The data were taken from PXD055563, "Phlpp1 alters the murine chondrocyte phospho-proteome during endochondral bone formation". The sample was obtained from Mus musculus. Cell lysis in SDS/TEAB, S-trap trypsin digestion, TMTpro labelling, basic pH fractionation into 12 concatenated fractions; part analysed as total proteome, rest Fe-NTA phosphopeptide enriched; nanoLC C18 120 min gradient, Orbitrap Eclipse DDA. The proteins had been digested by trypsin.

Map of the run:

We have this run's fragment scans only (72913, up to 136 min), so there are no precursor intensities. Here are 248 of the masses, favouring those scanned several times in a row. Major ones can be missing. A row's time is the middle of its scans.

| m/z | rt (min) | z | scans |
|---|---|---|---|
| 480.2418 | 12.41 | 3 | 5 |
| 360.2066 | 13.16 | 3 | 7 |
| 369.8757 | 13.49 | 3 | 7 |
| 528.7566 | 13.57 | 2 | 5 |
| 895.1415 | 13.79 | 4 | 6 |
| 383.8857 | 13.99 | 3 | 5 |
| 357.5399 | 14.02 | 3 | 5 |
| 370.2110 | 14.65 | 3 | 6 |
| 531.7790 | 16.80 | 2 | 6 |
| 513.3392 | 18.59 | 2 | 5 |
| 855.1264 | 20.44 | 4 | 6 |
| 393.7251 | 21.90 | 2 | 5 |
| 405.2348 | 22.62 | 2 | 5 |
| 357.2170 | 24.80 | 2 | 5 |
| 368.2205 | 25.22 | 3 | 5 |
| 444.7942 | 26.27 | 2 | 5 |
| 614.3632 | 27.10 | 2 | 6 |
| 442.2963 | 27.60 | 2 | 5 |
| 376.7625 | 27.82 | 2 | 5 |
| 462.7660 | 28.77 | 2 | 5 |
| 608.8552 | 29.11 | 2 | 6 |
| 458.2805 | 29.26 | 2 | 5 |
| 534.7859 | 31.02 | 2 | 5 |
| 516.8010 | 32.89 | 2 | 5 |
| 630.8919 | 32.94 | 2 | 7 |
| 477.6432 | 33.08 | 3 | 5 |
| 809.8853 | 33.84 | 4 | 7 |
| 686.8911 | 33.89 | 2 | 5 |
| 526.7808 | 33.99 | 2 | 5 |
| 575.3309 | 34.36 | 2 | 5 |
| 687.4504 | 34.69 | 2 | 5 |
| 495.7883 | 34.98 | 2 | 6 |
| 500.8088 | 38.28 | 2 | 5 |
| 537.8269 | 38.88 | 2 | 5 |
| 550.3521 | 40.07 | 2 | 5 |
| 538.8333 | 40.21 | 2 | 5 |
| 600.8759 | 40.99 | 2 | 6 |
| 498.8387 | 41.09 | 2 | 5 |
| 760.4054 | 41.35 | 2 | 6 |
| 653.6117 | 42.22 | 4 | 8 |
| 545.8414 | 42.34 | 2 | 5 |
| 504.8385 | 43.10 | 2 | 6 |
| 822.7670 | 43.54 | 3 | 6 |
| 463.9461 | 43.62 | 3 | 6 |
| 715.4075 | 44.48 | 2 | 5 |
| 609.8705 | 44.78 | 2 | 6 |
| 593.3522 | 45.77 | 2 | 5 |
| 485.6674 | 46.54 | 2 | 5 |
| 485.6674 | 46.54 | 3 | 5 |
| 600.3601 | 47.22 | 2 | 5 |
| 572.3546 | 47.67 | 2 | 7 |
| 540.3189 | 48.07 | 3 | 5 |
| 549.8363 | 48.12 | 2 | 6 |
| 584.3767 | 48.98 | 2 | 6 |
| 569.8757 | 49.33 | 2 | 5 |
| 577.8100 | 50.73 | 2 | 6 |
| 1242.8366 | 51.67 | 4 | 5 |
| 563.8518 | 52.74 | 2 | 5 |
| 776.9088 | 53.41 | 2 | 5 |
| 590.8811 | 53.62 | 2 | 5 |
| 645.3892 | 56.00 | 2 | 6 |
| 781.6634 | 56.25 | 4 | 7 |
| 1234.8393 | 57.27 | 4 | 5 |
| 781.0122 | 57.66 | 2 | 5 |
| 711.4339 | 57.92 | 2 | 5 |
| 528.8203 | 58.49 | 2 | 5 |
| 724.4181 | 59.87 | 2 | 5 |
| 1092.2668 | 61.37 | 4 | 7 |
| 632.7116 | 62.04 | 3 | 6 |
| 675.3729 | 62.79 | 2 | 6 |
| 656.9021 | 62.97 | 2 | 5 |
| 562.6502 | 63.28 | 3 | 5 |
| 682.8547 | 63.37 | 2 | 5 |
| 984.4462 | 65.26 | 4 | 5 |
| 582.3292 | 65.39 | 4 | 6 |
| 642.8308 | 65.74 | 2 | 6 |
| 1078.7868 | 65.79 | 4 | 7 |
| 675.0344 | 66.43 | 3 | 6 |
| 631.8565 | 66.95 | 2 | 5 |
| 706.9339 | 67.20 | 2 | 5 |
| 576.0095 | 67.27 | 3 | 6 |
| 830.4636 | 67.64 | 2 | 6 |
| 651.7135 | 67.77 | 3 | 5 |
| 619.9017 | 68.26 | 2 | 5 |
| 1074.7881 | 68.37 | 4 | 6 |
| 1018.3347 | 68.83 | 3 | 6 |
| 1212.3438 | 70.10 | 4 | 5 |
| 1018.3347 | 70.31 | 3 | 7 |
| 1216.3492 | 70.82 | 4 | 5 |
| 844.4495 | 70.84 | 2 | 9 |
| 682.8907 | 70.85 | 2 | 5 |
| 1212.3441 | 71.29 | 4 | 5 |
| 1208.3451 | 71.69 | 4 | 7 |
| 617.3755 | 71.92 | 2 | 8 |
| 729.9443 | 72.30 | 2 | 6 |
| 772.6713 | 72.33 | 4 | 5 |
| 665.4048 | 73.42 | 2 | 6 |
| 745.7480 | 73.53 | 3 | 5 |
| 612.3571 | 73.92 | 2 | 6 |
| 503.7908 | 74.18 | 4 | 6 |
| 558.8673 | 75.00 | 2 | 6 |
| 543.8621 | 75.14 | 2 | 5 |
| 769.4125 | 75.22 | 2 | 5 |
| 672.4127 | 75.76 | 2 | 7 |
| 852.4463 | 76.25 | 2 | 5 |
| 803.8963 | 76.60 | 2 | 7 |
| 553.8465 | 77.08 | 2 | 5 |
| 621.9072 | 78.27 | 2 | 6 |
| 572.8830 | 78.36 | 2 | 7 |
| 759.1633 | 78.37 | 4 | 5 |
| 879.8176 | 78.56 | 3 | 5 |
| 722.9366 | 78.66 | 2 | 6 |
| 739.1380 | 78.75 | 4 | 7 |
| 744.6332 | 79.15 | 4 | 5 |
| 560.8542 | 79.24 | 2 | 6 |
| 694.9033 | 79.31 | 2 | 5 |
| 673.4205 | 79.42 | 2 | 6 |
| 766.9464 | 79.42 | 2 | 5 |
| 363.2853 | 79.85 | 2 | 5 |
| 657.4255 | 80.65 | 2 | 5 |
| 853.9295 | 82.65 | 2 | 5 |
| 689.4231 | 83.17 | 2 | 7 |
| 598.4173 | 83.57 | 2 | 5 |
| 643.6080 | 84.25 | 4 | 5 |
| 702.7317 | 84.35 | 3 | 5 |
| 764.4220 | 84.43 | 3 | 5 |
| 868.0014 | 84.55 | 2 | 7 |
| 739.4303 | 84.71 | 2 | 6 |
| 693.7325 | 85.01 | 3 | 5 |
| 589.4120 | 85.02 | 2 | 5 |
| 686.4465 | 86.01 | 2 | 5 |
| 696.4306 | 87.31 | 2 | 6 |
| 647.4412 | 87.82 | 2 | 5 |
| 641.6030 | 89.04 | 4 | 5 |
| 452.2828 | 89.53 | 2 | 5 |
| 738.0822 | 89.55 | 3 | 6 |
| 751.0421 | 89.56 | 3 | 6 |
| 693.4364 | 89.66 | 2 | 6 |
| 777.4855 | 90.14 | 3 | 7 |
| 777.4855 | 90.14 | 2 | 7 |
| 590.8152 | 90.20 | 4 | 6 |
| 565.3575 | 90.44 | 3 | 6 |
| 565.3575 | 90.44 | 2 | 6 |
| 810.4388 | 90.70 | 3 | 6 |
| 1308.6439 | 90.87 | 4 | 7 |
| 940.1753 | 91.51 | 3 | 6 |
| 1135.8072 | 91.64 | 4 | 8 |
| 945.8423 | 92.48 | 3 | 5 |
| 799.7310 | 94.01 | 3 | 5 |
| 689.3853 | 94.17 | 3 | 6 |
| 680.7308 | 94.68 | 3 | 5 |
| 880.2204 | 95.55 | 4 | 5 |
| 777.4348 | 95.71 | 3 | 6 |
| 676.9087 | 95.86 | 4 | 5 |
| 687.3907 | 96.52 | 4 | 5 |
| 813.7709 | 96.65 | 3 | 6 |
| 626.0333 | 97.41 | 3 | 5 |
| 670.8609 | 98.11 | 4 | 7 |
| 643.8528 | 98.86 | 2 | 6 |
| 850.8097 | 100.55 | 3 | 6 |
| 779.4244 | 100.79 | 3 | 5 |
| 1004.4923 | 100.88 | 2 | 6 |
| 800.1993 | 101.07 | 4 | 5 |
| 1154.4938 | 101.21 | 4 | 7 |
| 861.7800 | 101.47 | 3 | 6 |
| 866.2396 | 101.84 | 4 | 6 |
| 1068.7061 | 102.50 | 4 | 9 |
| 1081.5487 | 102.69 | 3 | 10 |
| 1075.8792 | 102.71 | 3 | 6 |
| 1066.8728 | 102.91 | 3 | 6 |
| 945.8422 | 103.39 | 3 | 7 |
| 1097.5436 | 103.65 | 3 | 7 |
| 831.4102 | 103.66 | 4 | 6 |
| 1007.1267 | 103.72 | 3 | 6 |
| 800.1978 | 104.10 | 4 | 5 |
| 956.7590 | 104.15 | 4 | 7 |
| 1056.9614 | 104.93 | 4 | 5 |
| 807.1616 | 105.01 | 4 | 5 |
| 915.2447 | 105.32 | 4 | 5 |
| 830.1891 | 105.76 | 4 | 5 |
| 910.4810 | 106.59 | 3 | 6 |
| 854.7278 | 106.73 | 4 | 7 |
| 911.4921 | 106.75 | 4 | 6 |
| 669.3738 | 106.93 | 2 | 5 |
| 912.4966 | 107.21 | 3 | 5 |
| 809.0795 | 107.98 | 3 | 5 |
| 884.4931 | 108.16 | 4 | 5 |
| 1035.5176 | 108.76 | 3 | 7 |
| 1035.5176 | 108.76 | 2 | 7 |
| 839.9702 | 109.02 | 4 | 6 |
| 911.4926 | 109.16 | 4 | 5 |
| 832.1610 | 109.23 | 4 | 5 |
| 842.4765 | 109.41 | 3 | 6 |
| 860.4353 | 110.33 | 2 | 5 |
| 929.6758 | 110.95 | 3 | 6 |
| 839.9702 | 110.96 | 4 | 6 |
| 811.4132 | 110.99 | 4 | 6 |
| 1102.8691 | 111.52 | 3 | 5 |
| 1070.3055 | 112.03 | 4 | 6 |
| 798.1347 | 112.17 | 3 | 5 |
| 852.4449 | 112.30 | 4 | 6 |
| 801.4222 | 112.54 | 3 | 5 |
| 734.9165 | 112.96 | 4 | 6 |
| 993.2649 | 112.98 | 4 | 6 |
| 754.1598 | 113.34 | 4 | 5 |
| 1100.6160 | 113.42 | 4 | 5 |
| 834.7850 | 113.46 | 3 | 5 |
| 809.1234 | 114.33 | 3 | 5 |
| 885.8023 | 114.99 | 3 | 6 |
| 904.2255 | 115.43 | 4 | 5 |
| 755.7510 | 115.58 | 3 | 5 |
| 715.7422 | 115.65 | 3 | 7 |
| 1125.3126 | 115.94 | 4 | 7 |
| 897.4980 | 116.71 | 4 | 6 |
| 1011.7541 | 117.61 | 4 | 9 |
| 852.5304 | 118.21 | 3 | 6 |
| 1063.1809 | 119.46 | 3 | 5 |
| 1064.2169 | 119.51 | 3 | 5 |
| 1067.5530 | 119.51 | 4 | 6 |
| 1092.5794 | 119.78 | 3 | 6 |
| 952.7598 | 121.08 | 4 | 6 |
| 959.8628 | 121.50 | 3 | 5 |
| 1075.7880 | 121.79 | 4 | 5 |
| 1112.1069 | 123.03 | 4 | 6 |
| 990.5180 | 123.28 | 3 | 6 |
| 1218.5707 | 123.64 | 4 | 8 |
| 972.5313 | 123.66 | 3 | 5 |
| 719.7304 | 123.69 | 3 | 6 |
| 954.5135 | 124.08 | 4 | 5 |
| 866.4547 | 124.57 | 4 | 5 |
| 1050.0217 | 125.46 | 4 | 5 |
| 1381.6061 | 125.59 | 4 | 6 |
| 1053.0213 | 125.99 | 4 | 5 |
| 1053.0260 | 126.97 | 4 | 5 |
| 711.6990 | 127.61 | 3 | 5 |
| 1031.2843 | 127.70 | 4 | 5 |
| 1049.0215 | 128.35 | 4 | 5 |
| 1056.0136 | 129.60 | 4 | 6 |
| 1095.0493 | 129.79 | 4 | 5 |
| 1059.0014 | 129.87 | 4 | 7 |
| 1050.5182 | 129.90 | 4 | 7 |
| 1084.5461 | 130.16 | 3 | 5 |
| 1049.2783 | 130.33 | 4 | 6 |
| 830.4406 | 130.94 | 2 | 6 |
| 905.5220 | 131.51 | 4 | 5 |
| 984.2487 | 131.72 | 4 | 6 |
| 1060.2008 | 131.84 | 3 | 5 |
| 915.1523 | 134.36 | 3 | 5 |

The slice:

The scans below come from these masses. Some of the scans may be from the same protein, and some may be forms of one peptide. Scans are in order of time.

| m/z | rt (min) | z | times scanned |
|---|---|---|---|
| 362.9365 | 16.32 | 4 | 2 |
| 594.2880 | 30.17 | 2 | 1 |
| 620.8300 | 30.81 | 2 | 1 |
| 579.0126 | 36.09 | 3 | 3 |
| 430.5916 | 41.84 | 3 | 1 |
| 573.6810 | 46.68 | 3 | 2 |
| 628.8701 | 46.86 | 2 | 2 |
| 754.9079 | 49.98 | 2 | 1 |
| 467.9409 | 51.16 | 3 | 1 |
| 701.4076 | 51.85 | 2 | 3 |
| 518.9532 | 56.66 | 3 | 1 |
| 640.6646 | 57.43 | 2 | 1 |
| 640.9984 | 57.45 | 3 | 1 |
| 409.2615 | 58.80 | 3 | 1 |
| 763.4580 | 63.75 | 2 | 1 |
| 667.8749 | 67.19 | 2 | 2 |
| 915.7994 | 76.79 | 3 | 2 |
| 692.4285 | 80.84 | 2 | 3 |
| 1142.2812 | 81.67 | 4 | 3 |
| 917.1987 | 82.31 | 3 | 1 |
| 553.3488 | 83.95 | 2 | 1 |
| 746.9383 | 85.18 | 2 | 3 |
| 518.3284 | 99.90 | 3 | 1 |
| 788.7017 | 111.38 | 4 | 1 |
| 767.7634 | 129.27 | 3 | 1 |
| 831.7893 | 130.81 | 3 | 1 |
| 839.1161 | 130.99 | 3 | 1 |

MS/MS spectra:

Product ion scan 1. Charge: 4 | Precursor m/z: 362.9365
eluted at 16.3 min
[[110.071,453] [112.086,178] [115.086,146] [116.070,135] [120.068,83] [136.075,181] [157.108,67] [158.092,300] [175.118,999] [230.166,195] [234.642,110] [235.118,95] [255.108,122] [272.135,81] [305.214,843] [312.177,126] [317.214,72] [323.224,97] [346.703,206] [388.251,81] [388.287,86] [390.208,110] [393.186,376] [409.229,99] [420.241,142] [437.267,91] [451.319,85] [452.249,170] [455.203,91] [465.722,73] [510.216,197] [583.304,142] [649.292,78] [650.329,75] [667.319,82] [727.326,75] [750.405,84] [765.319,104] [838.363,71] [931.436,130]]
Matches:
- [TMTpro]-M[Oxidation]VAEDDRHR | 0.99
Labelled peaks:
mz,ion
110.071,imm H
112.086,imm R-NH3
157.108,y1-H2O
158.092,y1-NH3
175.118,y1
234.642,y3(2+)
305.214,intact tag
312.177,y2
452.249,b1
583.304,y4

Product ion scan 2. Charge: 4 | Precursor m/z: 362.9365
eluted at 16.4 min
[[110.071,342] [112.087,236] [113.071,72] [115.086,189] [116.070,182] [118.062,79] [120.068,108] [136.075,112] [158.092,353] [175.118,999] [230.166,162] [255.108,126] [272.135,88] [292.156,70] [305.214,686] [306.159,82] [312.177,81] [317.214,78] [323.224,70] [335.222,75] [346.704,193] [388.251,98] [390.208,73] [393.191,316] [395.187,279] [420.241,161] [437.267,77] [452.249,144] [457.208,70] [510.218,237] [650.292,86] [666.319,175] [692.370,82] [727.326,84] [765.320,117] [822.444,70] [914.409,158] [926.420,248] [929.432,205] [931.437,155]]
Same precursor as scan 1 and at about the same time. The peaks in common include scan 1's b1, y1 and y2.
Matches:
- [TMTpro]-M[Oxidation]VAEDDRHR | 0.98
Labelled peaks:
mz,ion
110.071,imm H
112.087,imm R-NH3
158.092,y1-NH3
175.118,y1
292.156,y4(2+)
305.214,intact tag
312.177,y2
452.249,b1

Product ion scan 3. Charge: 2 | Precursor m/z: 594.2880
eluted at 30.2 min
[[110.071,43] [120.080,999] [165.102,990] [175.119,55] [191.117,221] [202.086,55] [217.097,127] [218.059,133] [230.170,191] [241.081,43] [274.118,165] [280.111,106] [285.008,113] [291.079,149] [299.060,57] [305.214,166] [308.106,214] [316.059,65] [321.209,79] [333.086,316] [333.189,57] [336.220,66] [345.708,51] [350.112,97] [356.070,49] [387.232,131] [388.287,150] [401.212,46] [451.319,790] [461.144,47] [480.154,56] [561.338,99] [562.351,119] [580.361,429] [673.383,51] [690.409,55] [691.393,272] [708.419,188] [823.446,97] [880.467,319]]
Matches:
- FC[Carbamidomethyl]GDQEK[TMTpro] | 0.99
Labelled peaks:
mz,ion
120.080,imm F
218.059,internal-C[Carbamidomethyl]G
280.111,a2
305.214,intact tag
308.106,b2
333.086,internal-C[Carbamidomethyl]GD
451.319,y1
461.144,internal-C[Carbamidomethyl]GDQ
480.154,b4
562.351,y2-H2O
580.361,y2
690.409,y3-H2O
691.393,y3-NH3
708.419,y3
823.446,y4
880.467,y5

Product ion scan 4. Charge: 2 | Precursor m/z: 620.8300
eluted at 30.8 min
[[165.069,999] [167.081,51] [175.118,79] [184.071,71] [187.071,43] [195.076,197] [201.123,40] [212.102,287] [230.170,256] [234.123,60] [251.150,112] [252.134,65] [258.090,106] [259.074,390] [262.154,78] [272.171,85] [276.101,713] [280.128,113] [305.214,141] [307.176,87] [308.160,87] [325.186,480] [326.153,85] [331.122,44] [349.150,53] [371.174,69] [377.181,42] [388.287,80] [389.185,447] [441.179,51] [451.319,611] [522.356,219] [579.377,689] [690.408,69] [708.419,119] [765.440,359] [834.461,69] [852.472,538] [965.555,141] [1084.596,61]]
Matches:
- M[Oxidation]QLSGEGAK[TMTpro] | 0.99
Labelled peaks:
mz,ion
187.071,internal-GE
201.123,internal-LS
212.102,b2-CH4SO
258.090,b2-H2O
259.074,b2-NH3
276.101,b2
305.214,intact tag
325.186,b3-CH4SO
331.122,internal-SGEG
371.174,b3-H2O
389.185,b3
451.319,y1
522.356,y2
579.377,y3
690.408,y4-H2O
708.419,y4
765.440,y5
834.461,y6-H2O
852.472,y6
965.555,y7

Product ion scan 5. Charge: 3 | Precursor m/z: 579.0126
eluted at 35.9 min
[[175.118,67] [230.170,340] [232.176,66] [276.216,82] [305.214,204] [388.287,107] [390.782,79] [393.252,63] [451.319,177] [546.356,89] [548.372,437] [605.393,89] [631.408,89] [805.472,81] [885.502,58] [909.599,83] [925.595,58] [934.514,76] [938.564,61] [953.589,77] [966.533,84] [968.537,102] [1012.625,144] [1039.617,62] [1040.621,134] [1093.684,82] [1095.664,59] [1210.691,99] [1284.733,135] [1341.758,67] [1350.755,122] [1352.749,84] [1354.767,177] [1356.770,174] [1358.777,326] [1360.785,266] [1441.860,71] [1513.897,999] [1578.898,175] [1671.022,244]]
Matches:
- [TMTpro]-K[TMTpro]ESSM[Oxidation]PK[TMTpro] | 0.99
Labelled peaks:
mz,ion
305.214,intact tag
451.319,y1
548.372,y2
631.408,y3-CH4SO
805.472,y5-CH4SO
925.595,a3
934.514,y6-CH4SO
953.589,b3
1012.625,a4
1040.621,b4

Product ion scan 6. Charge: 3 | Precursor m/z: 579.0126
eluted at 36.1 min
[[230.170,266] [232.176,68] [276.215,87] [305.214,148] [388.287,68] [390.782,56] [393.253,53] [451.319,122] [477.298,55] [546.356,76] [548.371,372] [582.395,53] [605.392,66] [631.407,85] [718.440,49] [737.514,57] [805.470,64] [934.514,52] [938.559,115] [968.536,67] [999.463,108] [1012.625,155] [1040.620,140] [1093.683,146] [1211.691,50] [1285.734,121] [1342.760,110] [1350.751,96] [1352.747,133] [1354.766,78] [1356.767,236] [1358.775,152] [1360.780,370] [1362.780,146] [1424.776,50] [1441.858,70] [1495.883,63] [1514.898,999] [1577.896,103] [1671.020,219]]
Same precursor as scan 5 and at about the same time. Shared peaks include scan 5's b4, y1 and y2.
Matches:
- [TMTpro]-K[TMTpro]ESSM[Oxidation]PK[TMTpro] | 0.90
Labelled peaks:
mz,ion
305.214,intact tag
451.319,y1
477.298,b3(2+)
548.371,y2
631.407,y3-CH4SO
718.440,y4-CH4SO
737.514,b1
805.470,y5-CH4SO
934.514,y6-CH4SO
1012.625,a4
1040.620,b4

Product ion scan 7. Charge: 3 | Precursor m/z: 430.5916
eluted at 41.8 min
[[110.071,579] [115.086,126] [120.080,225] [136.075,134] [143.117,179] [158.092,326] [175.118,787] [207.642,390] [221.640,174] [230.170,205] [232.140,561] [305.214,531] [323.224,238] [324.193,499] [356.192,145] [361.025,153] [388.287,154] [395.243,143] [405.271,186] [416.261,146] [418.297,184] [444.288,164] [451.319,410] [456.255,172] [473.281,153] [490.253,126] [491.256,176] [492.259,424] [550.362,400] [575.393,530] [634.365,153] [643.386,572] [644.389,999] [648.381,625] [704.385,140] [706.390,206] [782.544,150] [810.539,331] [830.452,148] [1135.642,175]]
Matches:
- [TMTpro]-RAN[Deamidated]GIQGLR | 0.55
- something else | 0.45
Labelled peaks:
mz,ion
158.092,y1-NH3
175.118,y1
305.214,intact tag
324.193,b3(2+)
356.192,internal-GIQG
456.255,y4-NH3
473.281,y4
643.386,y6

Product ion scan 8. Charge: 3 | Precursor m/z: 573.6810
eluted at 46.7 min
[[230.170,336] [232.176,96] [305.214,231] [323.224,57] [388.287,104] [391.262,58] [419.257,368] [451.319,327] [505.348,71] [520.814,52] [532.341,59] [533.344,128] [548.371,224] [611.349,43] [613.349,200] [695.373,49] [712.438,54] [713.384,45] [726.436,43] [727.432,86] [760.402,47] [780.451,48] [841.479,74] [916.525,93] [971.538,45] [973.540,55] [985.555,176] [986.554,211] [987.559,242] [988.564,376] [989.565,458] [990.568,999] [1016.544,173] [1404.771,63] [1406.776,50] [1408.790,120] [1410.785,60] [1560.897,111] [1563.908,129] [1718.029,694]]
Matches:
- [TMTpro]-K[TMTpro]ESSMPK[TMTpro] | 0.90
Labelled peaks:
mz,ion
305.214,intact tag
451.319,y1
520.814,b4(2+)
548.371,y2

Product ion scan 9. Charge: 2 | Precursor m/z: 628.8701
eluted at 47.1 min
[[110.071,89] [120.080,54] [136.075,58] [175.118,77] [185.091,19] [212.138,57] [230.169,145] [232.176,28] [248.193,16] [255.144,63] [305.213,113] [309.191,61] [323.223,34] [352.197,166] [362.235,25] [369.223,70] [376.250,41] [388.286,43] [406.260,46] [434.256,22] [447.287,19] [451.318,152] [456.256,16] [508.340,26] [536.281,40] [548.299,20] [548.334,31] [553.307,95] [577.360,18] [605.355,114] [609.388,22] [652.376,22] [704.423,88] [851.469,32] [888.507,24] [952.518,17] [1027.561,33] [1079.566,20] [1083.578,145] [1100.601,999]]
Matches:
- [TMTpro]-TAQVPSPPR | 0.99
Labelled peaks:
mz,ion
175.118,y1
255.144,y2-NH3
305.213,intact tag
352.197,y3-NH3
369.223,y3
406.260,b1
456.256,y4
536.281,y5-NH3
553.307,y5
577.360,a3
605.355,b3
652.376,y6
704.423,b4
851.469,y8
888.507,b6

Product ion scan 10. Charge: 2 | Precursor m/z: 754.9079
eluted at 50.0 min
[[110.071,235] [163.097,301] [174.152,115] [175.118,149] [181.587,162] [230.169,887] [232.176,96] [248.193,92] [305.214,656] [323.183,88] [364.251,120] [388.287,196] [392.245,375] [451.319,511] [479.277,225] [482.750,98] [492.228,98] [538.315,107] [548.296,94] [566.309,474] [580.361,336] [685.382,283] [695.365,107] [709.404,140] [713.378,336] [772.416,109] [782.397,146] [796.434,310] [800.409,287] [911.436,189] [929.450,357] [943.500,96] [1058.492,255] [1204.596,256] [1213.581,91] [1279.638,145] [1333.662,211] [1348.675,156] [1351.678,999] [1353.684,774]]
Matches:
- [TMTpro]-SSSFSEEK[TMTpro] | 0.99
Labelled peaks:
mz,ion
305.214,intact tag
364.251,a1
392.245,b1
451.319,y1
479.277,b2
538.315,a3
548.296,b3-H2O
566.309,b3
580.361,y2
685.382,a4
695.365,b4-H2O
709.404,y3
713.378,b4
772.416,a5
782.397,b5-H2O
796.434,y4
800.409,b5
911.436,b6-H2O
929.450,b6
943.500,y5
1058.492,b7

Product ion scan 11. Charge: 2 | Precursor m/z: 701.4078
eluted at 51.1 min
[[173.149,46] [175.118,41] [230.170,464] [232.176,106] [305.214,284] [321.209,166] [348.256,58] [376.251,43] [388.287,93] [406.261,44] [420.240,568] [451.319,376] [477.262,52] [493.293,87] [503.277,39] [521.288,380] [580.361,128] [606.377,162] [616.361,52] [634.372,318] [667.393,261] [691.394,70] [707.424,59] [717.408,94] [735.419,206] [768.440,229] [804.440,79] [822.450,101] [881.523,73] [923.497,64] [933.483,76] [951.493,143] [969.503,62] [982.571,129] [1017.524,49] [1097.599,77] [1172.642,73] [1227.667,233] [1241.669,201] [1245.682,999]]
Matches:
- [TMTpro]-DTLTSEK[TMTpro] | 0.99
Labelled peaks:
mz,ion
305.214,intact tag
420.240,b1
451.319,y1
493.293,a2
503.277,b2-H2O
521.288,b2
580.361,y2
606.377,a3
616.361,b3-H2O
634.372,b3
667.393,y3
707.424,a4
717.408,b4-H2O
735.419,b4
768.440,y4
804.440,b5-H2O
822.450,b5
881.523,y5
923.497,a6
933.483,b6-H2O
951.493,b6
982.571,y6

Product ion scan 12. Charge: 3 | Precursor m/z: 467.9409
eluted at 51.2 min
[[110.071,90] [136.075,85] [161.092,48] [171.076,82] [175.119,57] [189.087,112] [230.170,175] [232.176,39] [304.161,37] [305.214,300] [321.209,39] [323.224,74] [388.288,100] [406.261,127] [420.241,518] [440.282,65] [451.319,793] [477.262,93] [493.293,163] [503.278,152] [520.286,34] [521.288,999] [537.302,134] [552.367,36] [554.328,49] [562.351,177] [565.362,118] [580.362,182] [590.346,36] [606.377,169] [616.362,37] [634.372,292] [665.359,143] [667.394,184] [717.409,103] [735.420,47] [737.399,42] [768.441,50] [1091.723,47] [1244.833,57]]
Same neutral mass as scan 11, at another charge and at about the same time. Recurring here: scan 11's b1, b2, b3, b4, y1, y2, y3 and y4.
Matches:
- [TMTpro]-DTLTSEK[TMTpro] | 0.99
Labelled peaks:
mz,ion
161.092,internal-TS-CO
171.076,internal-TS-H2O
189.087,internal-TS
305.214,intact tag
420.241,b1
451.319,y1
493.293,a2
503.278,b2-H2O
521.288,b2
562.351,y2-H2O
580.362,y2
606.377,a3
616.362,b3-H2O
634.372,b3
667.394,y3
717.409,b4-H2O
735.420,b4
768.441,y4

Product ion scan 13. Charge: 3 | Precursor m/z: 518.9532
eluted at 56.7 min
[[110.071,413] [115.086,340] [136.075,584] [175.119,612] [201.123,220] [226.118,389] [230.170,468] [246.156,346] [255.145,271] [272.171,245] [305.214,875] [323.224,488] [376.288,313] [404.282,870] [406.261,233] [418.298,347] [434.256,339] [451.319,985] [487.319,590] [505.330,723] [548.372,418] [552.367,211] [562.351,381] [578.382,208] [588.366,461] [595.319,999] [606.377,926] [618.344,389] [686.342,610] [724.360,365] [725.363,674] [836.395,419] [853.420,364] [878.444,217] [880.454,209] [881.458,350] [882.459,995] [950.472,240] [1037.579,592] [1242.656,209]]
Matches:
- [TMTpro]-VTTPQEGYISR | 0.99
Labelled peaks:
mz,ion
136.075,imm Y
175.119,y1
305.214,intact tag
376.288,a1
404.282,b1
487.319,b2-H2O
505.330,b2
578.382,a3
588.366,b3-H2O
595.319,y5
606.377,b3
724.360,y6

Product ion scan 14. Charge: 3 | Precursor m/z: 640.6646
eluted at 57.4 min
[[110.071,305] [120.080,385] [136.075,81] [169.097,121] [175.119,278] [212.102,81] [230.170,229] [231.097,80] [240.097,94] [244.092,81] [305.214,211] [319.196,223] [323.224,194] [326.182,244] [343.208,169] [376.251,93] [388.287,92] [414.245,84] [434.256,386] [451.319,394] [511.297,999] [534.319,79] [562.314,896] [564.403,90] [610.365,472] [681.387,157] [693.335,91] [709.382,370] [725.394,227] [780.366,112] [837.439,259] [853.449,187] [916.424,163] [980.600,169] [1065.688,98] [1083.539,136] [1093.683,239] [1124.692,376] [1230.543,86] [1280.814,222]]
Matches:
- [TMTpro]-EQFQTEQDVPAPAR | 0.99
Labelled peaks:
mz,ion
120.080,imm F
169.097,internal-PA
175.119,y1
231.097,internal-TE
244.092,internal-QD
305.214,intact tag
326.182,y3-NH3
343.208,y3
414.245,y4
434.256,b1
511.297,y5
534.319,a2
562.314,b2
610.365,y6
681.387,a3
709.382,b3
725.394,y7
837.439,b4
853.449,y8
1083.539,y10

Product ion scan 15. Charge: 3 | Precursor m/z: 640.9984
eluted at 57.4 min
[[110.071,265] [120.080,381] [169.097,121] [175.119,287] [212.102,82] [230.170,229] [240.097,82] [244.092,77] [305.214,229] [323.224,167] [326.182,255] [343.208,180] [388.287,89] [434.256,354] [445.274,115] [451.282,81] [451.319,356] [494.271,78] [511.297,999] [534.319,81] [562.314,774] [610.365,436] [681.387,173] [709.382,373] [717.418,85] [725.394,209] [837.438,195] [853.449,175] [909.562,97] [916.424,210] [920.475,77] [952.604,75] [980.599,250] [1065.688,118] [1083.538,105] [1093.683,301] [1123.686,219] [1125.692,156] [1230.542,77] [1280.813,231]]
Matches:
- [TMTpro]-EQFQTEQDVPAPAR with an M+1 precursor | 0.99
Labelled peaks:
mz,ion
120.080,imm F
169.097,internal-PA
175.119,y1
244.092,internal-QD
305.214,intact tag
326.182,y3-NH3
343.208,y3
434.256,b1
494.271,y5-NH3
511.297,y5
534.319,a2
562.314,b2
610.365,y6
681.387,a3
709.382,b3
725.394,y7
837.438,b4
853.449,y8
920.475,b5-H2O
1083.538,y10

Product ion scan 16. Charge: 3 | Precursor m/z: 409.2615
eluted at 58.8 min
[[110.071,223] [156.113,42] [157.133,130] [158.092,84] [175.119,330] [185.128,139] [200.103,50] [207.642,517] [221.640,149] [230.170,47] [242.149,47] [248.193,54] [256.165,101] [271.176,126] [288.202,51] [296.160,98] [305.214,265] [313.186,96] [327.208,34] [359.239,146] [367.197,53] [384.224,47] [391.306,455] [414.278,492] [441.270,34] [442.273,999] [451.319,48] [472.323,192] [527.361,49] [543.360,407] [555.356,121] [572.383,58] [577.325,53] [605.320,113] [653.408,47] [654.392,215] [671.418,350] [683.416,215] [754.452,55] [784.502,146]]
Matches:
- [TMTpro]-HIQALAIR | 0.99
Labelled peaks:
mz,ion
110.071,imm H
157.133,internal-AL-CO
158.092,y1-NH3
175.119,y1
185.128,internal-AL
200.103,internal-QA
221.640,b1(2+)
242.149,internal-IQ
256.165,internal-ALA
271.176,y2-NH3
288.202,y2
305.214,intact tag
313.186,internal-IQA
359.239,y3
384.224,internal-QALA
414.278,a1
442.273,b1
472.323,y4
527.361,a2
543.360,y5
555.356,b2
654.392,y6-NH3
671.418,y6
683.416,b3
754.452,b4
784.502,y7

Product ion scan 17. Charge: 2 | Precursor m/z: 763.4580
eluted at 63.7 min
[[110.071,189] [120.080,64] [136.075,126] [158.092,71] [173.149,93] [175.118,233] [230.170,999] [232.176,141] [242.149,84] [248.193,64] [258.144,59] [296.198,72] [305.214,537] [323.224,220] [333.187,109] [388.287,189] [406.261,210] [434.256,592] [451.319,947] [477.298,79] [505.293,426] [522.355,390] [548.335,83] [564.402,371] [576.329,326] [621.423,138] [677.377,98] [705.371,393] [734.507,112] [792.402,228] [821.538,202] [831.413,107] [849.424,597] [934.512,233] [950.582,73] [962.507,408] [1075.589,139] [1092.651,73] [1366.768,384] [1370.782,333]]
Matches:
- [TMTpro]-EAAESGIIK[TMTpro] | 0.99
Labelled peaks:
mz,ion
258.144,internal-SGI
305.214,intact tag
406.261,a1
434.256,b1
451.319,y1
477.298,a2
505.293,b2
548.335,a3
564.402,y2
576.329,b3
677.377,a4
705.371,b4
734.507,y4
792.402,b5
821.538,y5
831.413,b6-H2O
849.424,b6
934.512,a7
950.582,y6
962.507,b7
1075.589,b8
1092.651,y8

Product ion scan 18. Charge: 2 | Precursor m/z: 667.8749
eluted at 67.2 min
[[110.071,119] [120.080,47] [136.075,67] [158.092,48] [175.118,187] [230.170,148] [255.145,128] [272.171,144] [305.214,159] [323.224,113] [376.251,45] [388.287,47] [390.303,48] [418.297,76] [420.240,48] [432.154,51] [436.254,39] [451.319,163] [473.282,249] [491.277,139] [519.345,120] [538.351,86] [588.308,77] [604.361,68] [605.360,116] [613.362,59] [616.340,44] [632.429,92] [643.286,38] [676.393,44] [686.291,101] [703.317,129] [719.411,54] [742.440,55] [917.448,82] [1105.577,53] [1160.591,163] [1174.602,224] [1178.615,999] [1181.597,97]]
Matches:
- [TMTpro]-LTIPSSC[Carbamidomethyl]PR | 0.99
Labelled peaks:
mz,ion
158.092,y1-NH3
175.118,y1
255.145,y2-NH3
272.171,y2
305.214,intact tag
390.303,a1
418.297,b1
432.154,internal-PSSC[Carbamidomethyl]
519.345,b2
632.429,b3
686.291,y6-NH3
703.317,y6
917.448,y8

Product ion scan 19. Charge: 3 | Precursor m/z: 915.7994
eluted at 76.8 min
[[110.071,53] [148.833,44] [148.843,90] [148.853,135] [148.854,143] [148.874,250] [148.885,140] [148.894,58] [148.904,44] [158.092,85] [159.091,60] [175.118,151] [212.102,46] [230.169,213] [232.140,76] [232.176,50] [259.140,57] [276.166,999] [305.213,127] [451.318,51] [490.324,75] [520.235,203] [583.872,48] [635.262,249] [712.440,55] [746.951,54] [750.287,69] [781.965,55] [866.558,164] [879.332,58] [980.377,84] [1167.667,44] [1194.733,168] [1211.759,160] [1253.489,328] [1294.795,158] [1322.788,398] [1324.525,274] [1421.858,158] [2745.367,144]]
Matches:
- [TMTpro]-K[TMTpro]EISQQVASWTEDDEDTR | 0.99
Labelled peaks:
mz,ion
158.092,y1-NH3
159.091,imm W
175.118,y1
259.140,y2-NH3
276.166,y2
305.213,intact tag
490.324,b3(2+)
520.235,y4
635.262,y5
746.951,b8(2+)
750.287,y6
866.558,b2
879.332,y7
980.377,y8
1194.733,b5
1253.489,y10
1294.795,a6
1322.788,b6
1324.525,y11
1421.858,b7
2745.367,precursor

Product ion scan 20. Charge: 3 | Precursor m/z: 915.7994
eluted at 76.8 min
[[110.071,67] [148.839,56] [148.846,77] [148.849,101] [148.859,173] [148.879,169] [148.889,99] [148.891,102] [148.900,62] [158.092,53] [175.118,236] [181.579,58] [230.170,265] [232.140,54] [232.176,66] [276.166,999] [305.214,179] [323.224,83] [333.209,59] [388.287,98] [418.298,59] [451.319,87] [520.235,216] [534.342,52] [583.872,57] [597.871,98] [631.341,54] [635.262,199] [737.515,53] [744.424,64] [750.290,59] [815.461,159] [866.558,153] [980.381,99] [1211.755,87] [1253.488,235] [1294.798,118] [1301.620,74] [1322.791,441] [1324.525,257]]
The same precursor as scan 19 and at about the same time. The peaks in common include scan 19's y1, y2, y4, y5, y6, y8, y10 and y11.
Matches:
- [TMTpro]-K[TMTpro]EISQQVASWTEDDEDTR | 0.99
Labelled peaks:
mz,ion
158.092,y1-NH3
175.118,y1
276.166,y2
305.214,intact tag
520.235,y4
597.871,b5(2+)
635.262,y5
737.515,b1
750.290,y6
866.558,b2
980.381,y8
1253.488,y10
1294.798,a6
1322.791,b6
1324.525,y11

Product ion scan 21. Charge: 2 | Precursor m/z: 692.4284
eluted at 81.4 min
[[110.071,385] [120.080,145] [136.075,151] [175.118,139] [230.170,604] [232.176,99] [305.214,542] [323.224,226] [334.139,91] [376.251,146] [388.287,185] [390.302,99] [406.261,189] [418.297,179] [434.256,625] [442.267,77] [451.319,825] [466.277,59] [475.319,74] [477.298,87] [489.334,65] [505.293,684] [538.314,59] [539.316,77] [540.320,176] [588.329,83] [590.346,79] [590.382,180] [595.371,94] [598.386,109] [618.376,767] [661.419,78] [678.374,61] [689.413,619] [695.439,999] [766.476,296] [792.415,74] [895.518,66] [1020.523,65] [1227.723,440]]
Matches:
- [TMTpro]-EALAPFK[TMTpro] | 0.99
Labelled peaks:
mz,ion
120.080,imm F
305.214,intact tag
406.261,a1
434.256,b1
451.319,y1
477.298,a2
505.293,b2
590.382,a3
598.386,y2
618.376,b3
661.419,a4
689.413,b4
695.439,y3
766.476,y4

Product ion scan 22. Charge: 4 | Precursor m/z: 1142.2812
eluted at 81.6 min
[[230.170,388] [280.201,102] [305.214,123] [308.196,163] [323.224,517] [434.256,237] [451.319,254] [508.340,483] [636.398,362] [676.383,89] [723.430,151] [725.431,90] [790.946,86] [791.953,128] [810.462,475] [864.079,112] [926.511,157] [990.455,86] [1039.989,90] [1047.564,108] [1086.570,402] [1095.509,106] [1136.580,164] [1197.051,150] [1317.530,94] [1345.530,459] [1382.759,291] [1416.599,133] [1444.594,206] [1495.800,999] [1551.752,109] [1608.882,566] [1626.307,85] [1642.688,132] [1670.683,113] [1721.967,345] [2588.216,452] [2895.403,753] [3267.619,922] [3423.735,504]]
Matches:
- [Acetyl]-MDTSENRPENEVPEPPLPVADQVSNDERPEGGAEEEEK[TMTpro] | 0.60
- something else | 0.40
Labelled peaks:
mz,ion
305.214,intact tag
451.319,y1
990.455,y15(2+)
1039.989,y16(2+)
1095.509,y17-NH3(2+)
1197.051,y19(2+)
1317.530,a11
1345.530,b11
1416.599,a12
1444.594,b12
1642.688,a14
1670.683,b14

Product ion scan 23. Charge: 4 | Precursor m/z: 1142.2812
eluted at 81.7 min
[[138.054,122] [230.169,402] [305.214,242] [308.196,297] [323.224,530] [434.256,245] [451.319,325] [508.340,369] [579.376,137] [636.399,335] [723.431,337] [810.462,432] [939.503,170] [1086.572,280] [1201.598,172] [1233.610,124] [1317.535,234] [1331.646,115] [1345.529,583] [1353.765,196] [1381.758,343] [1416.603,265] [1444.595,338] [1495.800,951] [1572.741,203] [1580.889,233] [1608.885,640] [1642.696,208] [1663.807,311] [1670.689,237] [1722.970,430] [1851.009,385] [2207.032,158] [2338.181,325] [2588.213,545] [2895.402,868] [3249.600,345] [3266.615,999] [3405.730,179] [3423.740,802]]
Matches:
- [Acetyl]-MDTSENRPENEVPEPPLPVADQVSNDERPEGGAEEEEK[TMTpro] | 0.60
- something else | 0.40
Labelled peaks:
mz,ion
305.214,intact tag
451.319,y1
1317.535,a11
1345.529,b11
1416.603,a12
1444.595,b12
1642.696,a14
1663.807,y12
1670.689,b14
2207.032,y17

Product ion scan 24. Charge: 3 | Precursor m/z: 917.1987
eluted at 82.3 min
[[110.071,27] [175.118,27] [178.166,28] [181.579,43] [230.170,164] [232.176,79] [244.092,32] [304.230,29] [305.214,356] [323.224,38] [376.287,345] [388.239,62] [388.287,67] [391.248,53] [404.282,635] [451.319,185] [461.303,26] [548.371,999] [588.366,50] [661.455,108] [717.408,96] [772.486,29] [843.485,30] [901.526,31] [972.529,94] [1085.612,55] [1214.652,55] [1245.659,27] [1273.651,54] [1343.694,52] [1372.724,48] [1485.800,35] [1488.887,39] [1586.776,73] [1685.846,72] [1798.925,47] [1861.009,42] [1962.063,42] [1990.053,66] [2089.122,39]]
Matches:
- [TMTpro]-VPSEPK[TMTpro]ELEENEVIPK[TMTpro] | 0.99
Labelled peaks:
mz,ion
244.092,internal-EN
305.214,intact tag
376.287,a1
404.282,b1
451.319,y1
548.371,y2
588.366,b3
661.455,y3
717.408,b4
772.486,internal-PK[TMTpro]EL
843.485,internal-PSEPK[TMTpro]
901.526,internal-PK[TMTpro]ELE
972.529,internal-PSEPK[TMTpro]E
1485.800,y10-H2O
1488.887,b8
1861.009,b11
1962.063,a12
1990.053,b12
2089.122,b13

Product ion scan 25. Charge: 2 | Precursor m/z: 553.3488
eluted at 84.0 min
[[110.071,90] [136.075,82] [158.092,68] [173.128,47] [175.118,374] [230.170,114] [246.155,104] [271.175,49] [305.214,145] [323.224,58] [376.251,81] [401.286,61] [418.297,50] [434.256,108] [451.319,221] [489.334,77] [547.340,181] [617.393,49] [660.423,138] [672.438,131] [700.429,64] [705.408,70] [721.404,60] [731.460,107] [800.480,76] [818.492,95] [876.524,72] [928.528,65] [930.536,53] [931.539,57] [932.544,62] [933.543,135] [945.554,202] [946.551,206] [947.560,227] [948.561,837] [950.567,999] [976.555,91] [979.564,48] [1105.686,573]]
Matches:
- [TMTpro]-ELLASLR | 0.90
Labelled peaks:
mz,ion
158.092,y1-NH3
175.118,y1
271.175,y2-NH3
305.214,intact tag
434.256,b1
547.340,b2
660.423,b3
672.438,y6
731.460,b4
800.480,b5-H2O
818.492,b5
1105.686,precursor

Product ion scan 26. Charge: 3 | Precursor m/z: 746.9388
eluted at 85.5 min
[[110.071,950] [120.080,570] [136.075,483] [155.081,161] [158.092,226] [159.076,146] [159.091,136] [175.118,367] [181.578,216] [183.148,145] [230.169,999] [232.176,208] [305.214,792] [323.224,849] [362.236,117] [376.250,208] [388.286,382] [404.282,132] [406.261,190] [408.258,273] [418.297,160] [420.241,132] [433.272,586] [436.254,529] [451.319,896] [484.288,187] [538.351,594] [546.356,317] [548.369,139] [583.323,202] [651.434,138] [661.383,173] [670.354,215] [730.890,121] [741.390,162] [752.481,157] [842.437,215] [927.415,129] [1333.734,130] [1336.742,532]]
Matches: unknown

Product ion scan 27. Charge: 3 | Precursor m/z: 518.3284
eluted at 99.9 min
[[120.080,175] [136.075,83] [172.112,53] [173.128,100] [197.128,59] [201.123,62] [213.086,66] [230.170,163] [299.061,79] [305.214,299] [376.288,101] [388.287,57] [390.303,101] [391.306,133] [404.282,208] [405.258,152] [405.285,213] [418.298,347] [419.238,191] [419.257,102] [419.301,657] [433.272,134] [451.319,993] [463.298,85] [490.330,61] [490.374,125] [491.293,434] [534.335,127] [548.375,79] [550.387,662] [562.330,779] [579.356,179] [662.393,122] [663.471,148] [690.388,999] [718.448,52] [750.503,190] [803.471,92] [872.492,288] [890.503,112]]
Matches:
- [TMTpro]-WAQISLVK[TMTpro] | 0.99
Labelled peaks:
mz,ion
173.128,internal-IS-CO
201.123,internal-IS
305.214,intact tag
451.319,y1
463.298,a1
491.293,b1
534.335,a2
550.387,y2
562.330,b2
662.393,a3
663.471,y3
690.388,b3
750.503,y4
803.471,b4
872.492,b5-H2O
890.503,b5

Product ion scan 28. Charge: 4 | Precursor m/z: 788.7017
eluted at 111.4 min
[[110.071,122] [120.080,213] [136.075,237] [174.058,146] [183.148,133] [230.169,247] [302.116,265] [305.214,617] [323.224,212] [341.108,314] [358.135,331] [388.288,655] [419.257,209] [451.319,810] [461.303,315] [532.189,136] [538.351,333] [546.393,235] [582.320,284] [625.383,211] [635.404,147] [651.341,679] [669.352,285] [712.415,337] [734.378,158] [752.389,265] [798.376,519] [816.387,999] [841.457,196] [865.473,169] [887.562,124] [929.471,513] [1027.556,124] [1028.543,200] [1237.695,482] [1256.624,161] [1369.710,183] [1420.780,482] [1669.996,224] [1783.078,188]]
Matches:
- [TMTpro]-NYSM[Oxidation]IVNNLLK[TMTpro]PISVESSSK[TMTpro] | 0.99
Labelled peaks:
mz,ion
136.075,imm Y
305.214,intact tag
419.257,b1
451.319,y1
538.351,y2
546.393,internal-LK[TMTpro]
582.320,b2
625.383,y3
651.341,b3-H2O
669.352,b3
712.415,y4
752.389,b4-CH4SO
798.376,b4-H2O
816.387,b4
841.457,y5
865.473,b5-CH4SO
929.471,b5
1027.556,y7
1028.543,b6
1237.695,y9
1256.624,b8
1369.710,b9
1669.996,y10
1783.078,y11

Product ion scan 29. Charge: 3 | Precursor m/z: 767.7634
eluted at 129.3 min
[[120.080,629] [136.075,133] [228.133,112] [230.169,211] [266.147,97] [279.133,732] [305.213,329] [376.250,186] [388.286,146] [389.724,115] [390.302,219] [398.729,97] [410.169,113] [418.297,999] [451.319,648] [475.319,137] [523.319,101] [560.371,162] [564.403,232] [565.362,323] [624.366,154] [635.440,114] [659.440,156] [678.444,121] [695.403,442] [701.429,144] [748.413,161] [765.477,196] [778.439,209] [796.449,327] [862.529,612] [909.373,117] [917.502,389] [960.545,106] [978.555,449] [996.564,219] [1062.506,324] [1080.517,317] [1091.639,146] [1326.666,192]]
Matches:
- [TMTpro]-IPWSEFFDLPSLNK[TMTpro] | 0.99
Labelled peaks:
mz,ion
120.080,imm F
228.133,internal-LN
305.213,intact tag
390.302,a1
410.169,internal-FFD
418.297,b1
451.319,y1
565.362,y2
678.444,y3
701.429,b3
748.413,y10-H2O(2+)
765.477,y4
862.529,y5
917.502,b5
1326.666,b8

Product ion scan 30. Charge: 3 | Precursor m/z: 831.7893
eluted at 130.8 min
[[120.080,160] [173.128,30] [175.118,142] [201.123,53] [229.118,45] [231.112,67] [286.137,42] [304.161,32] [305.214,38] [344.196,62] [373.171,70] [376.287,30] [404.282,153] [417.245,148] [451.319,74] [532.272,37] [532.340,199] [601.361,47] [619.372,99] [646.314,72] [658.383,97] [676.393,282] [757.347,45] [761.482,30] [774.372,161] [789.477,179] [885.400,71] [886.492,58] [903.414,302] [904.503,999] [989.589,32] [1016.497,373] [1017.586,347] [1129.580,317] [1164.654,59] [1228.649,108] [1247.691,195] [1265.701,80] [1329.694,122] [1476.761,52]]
Matches:
- [TMTpro]-VQSGLDLFTVLLEQNDLER | 0.99
Labelled peaks:
mz,ion
120.080,imm F
173.128,internal-TV-CO
175.118,y1
201.123,internal-TV
229.118,internal-LD
286.137,internal-GLD
304.161,y2
305.214,intact tag
373.171,internal-SGLD
376.287,a1
404.282,b1
417.245,y3
532.272,y4
532.340,b2
601.361,b3-H2O
619.372,b3
646.314,y5
658.383,b4-H2O
676.393,b4
757.347,y6-NH3
761.482,a5
774.372,y6
789.477,b5
885.400,y7-H2O
886.492,b6-H2O
903.414,y7
904.503,b6
989.589,a7
1016.497,y8
1017.586,b7
1129.580,y9
1164.654,b8
1228.649,y10
1247.691,b9-H2O
1265.701,b9
1329.694,y11
1476.761,y12

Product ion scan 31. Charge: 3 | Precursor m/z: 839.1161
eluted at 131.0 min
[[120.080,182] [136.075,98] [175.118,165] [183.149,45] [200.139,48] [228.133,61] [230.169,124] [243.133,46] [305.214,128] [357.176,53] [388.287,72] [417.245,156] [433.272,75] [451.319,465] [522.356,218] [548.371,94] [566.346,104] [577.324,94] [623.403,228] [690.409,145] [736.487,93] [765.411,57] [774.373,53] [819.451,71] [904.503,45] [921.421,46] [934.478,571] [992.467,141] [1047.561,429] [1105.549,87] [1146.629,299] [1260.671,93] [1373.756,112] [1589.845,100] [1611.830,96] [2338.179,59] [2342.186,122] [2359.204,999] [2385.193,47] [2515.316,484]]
Matches:
- [TMTpro]-VQSGLDLFTVLLEQNDLER, carrying a sodium ion in place of a proton (+21.982 Da) at an undetermined site | 0.40
- something else | 0.60
Labelled peaks:
mz,ion
120.080,imm F
175.118,y1
305.214,intact tag
417.245,y3
774.373,y6
1589.845,y13

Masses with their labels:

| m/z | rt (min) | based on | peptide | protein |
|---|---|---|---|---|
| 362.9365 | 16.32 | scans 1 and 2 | [TMTpro]-M[Oxidation]VAEDDRHR | Mon2 |
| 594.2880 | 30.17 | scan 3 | FC[Carbamidomethyl]GDQEK[TMTpro] | Pofut2 |
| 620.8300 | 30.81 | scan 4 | M[Oxidation]QLSGEGAK[TMTpro] | Slc25a11 |
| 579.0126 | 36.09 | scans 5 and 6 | [TMTpro]-K[TMTpro]ESSM[Oxidation]PK[TMTpro] | Acin1 |
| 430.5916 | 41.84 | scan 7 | [TMTpro]-RAN[Deamidated]GIQGLR (uncertain) | Ide, if the peptide is right |
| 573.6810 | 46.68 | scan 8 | [TMTpro]-K[TMTpro]ESSMPK[TMTpro] | Acin1 |
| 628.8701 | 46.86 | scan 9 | [TMTpro]-TAQVPSPPR | Acin1 |
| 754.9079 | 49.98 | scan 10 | [TMTpro]-SSSFSEEK[TMTpro] | Acin1 |
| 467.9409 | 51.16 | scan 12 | [TMTpro]-DTLTSEK[TMTpro] | Cacybp |
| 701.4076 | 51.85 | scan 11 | [TMTpro]-DTLTSEK[TMTpro] | Cacybp |
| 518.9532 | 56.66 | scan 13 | [TMTpro]-VTTPQEGYISR | Mon2 |
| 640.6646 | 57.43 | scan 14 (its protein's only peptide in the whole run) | [TMTpro]-EQFQTEQDVPAPAR | Rnf170 (rests on one peptide) |
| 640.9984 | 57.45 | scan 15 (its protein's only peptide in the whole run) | [TMTpro]-EQFQTEQDVPAPAR with an M+1 precursor | Rnf170 (rests on one peptide) |
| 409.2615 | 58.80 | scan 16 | [TMTpro]-HIQALAIR | Ide |
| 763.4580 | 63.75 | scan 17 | [TMTpro]-EAAESGIIK[TMTpro] | Mon2 |
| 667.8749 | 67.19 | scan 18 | [TMTpro]-LTIPSSC[Carbamidomethyl]PR | Map3k20 |
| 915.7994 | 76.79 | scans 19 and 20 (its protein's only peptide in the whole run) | [TMTpro]-K[TMTpro]EISQQVASWTEDDEDTR | Paox (rests on one peptide) |
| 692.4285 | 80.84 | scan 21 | [TMTpro]-EALAPFK[TMTpro] | Mon2 |
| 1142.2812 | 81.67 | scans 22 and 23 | [Acetyl]-MDTSENRPENEVPEPPLPVADQVSNDERPEGGAEEEEK[TMTpro] (uncertain) | Acin1, if the peptide is right |
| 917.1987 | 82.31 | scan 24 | [TMTpro]-VPSEPK[TMTpro]ELEENEVIPK[TMTpro] | Sdc4 |
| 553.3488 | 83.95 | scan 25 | [TMTpro]-ELLASLR | Fadd |
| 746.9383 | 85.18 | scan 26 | unknown | - |
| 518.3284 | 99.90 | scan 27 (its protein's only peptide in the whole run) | [TMTpro]-WAQISLVK[TMTpro] | Man2b1 (rests on one peptide) |
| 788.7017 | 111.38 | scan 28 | [TMTpro]-NYSM[Oxidation]IVNNLLK[TMTpro]PISVESSSK[TMTpro] | Cacybp |
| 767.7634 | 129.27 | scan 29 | [TMTpro]-IPWSEFFDLPSLNK[TMTpro] | Pofut2 |
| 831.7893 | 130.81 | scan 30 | [TMTpro]-VQSGLDLFTVLLEQNDLER | Fadd |
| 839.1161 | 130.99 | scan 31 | [TMTpro]-VQSGLDLFTVLLEQNDLER with a sodium ion in place of a proton (+21.982 Da) (unlocalised) (only a guess) | Fadd, if the peptide is right |

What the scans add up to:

- Scans 1, 2, 13, 17 and 21: 4 peptides of Protein MON2 homolog (Mon2, Q80TL7). These scans cover residues 37-45, 180-188, 1593-1603 and 1694-1700 of its 1715 residues.
- Scans 3 and 29: 2 peptides of GDP-fucose protein O-fucosyltransferase 2 (Pofut2, Q8VHI3). These scans cover residues 102-115 and 411-417 of its 429 residues.
- Scans 5, 6, 8, 9 and 10: 3 peptides of Apoptotic chromatin condensation inducer in the nucleus (Acin1, Q9JIX8). These scans cover residues 206-213, 812-818 and 998-1006 of its 1338 residues. Scans 22 and 23 may belong here too.
- Scans 11, 12 and 28: 2 peptides of Calcyclin-binding protein (Cacybp, Q9CXW3). These scans cover residues 29-35 and 125-144 of its 229 residues.
- Scans 25 and 30: 2 peptides of FAS-associated death domain protein (Fadd, Q61160). These scans cover residues 39-57 and 65-71 of its 205 residues. Scan 31 may belong here too.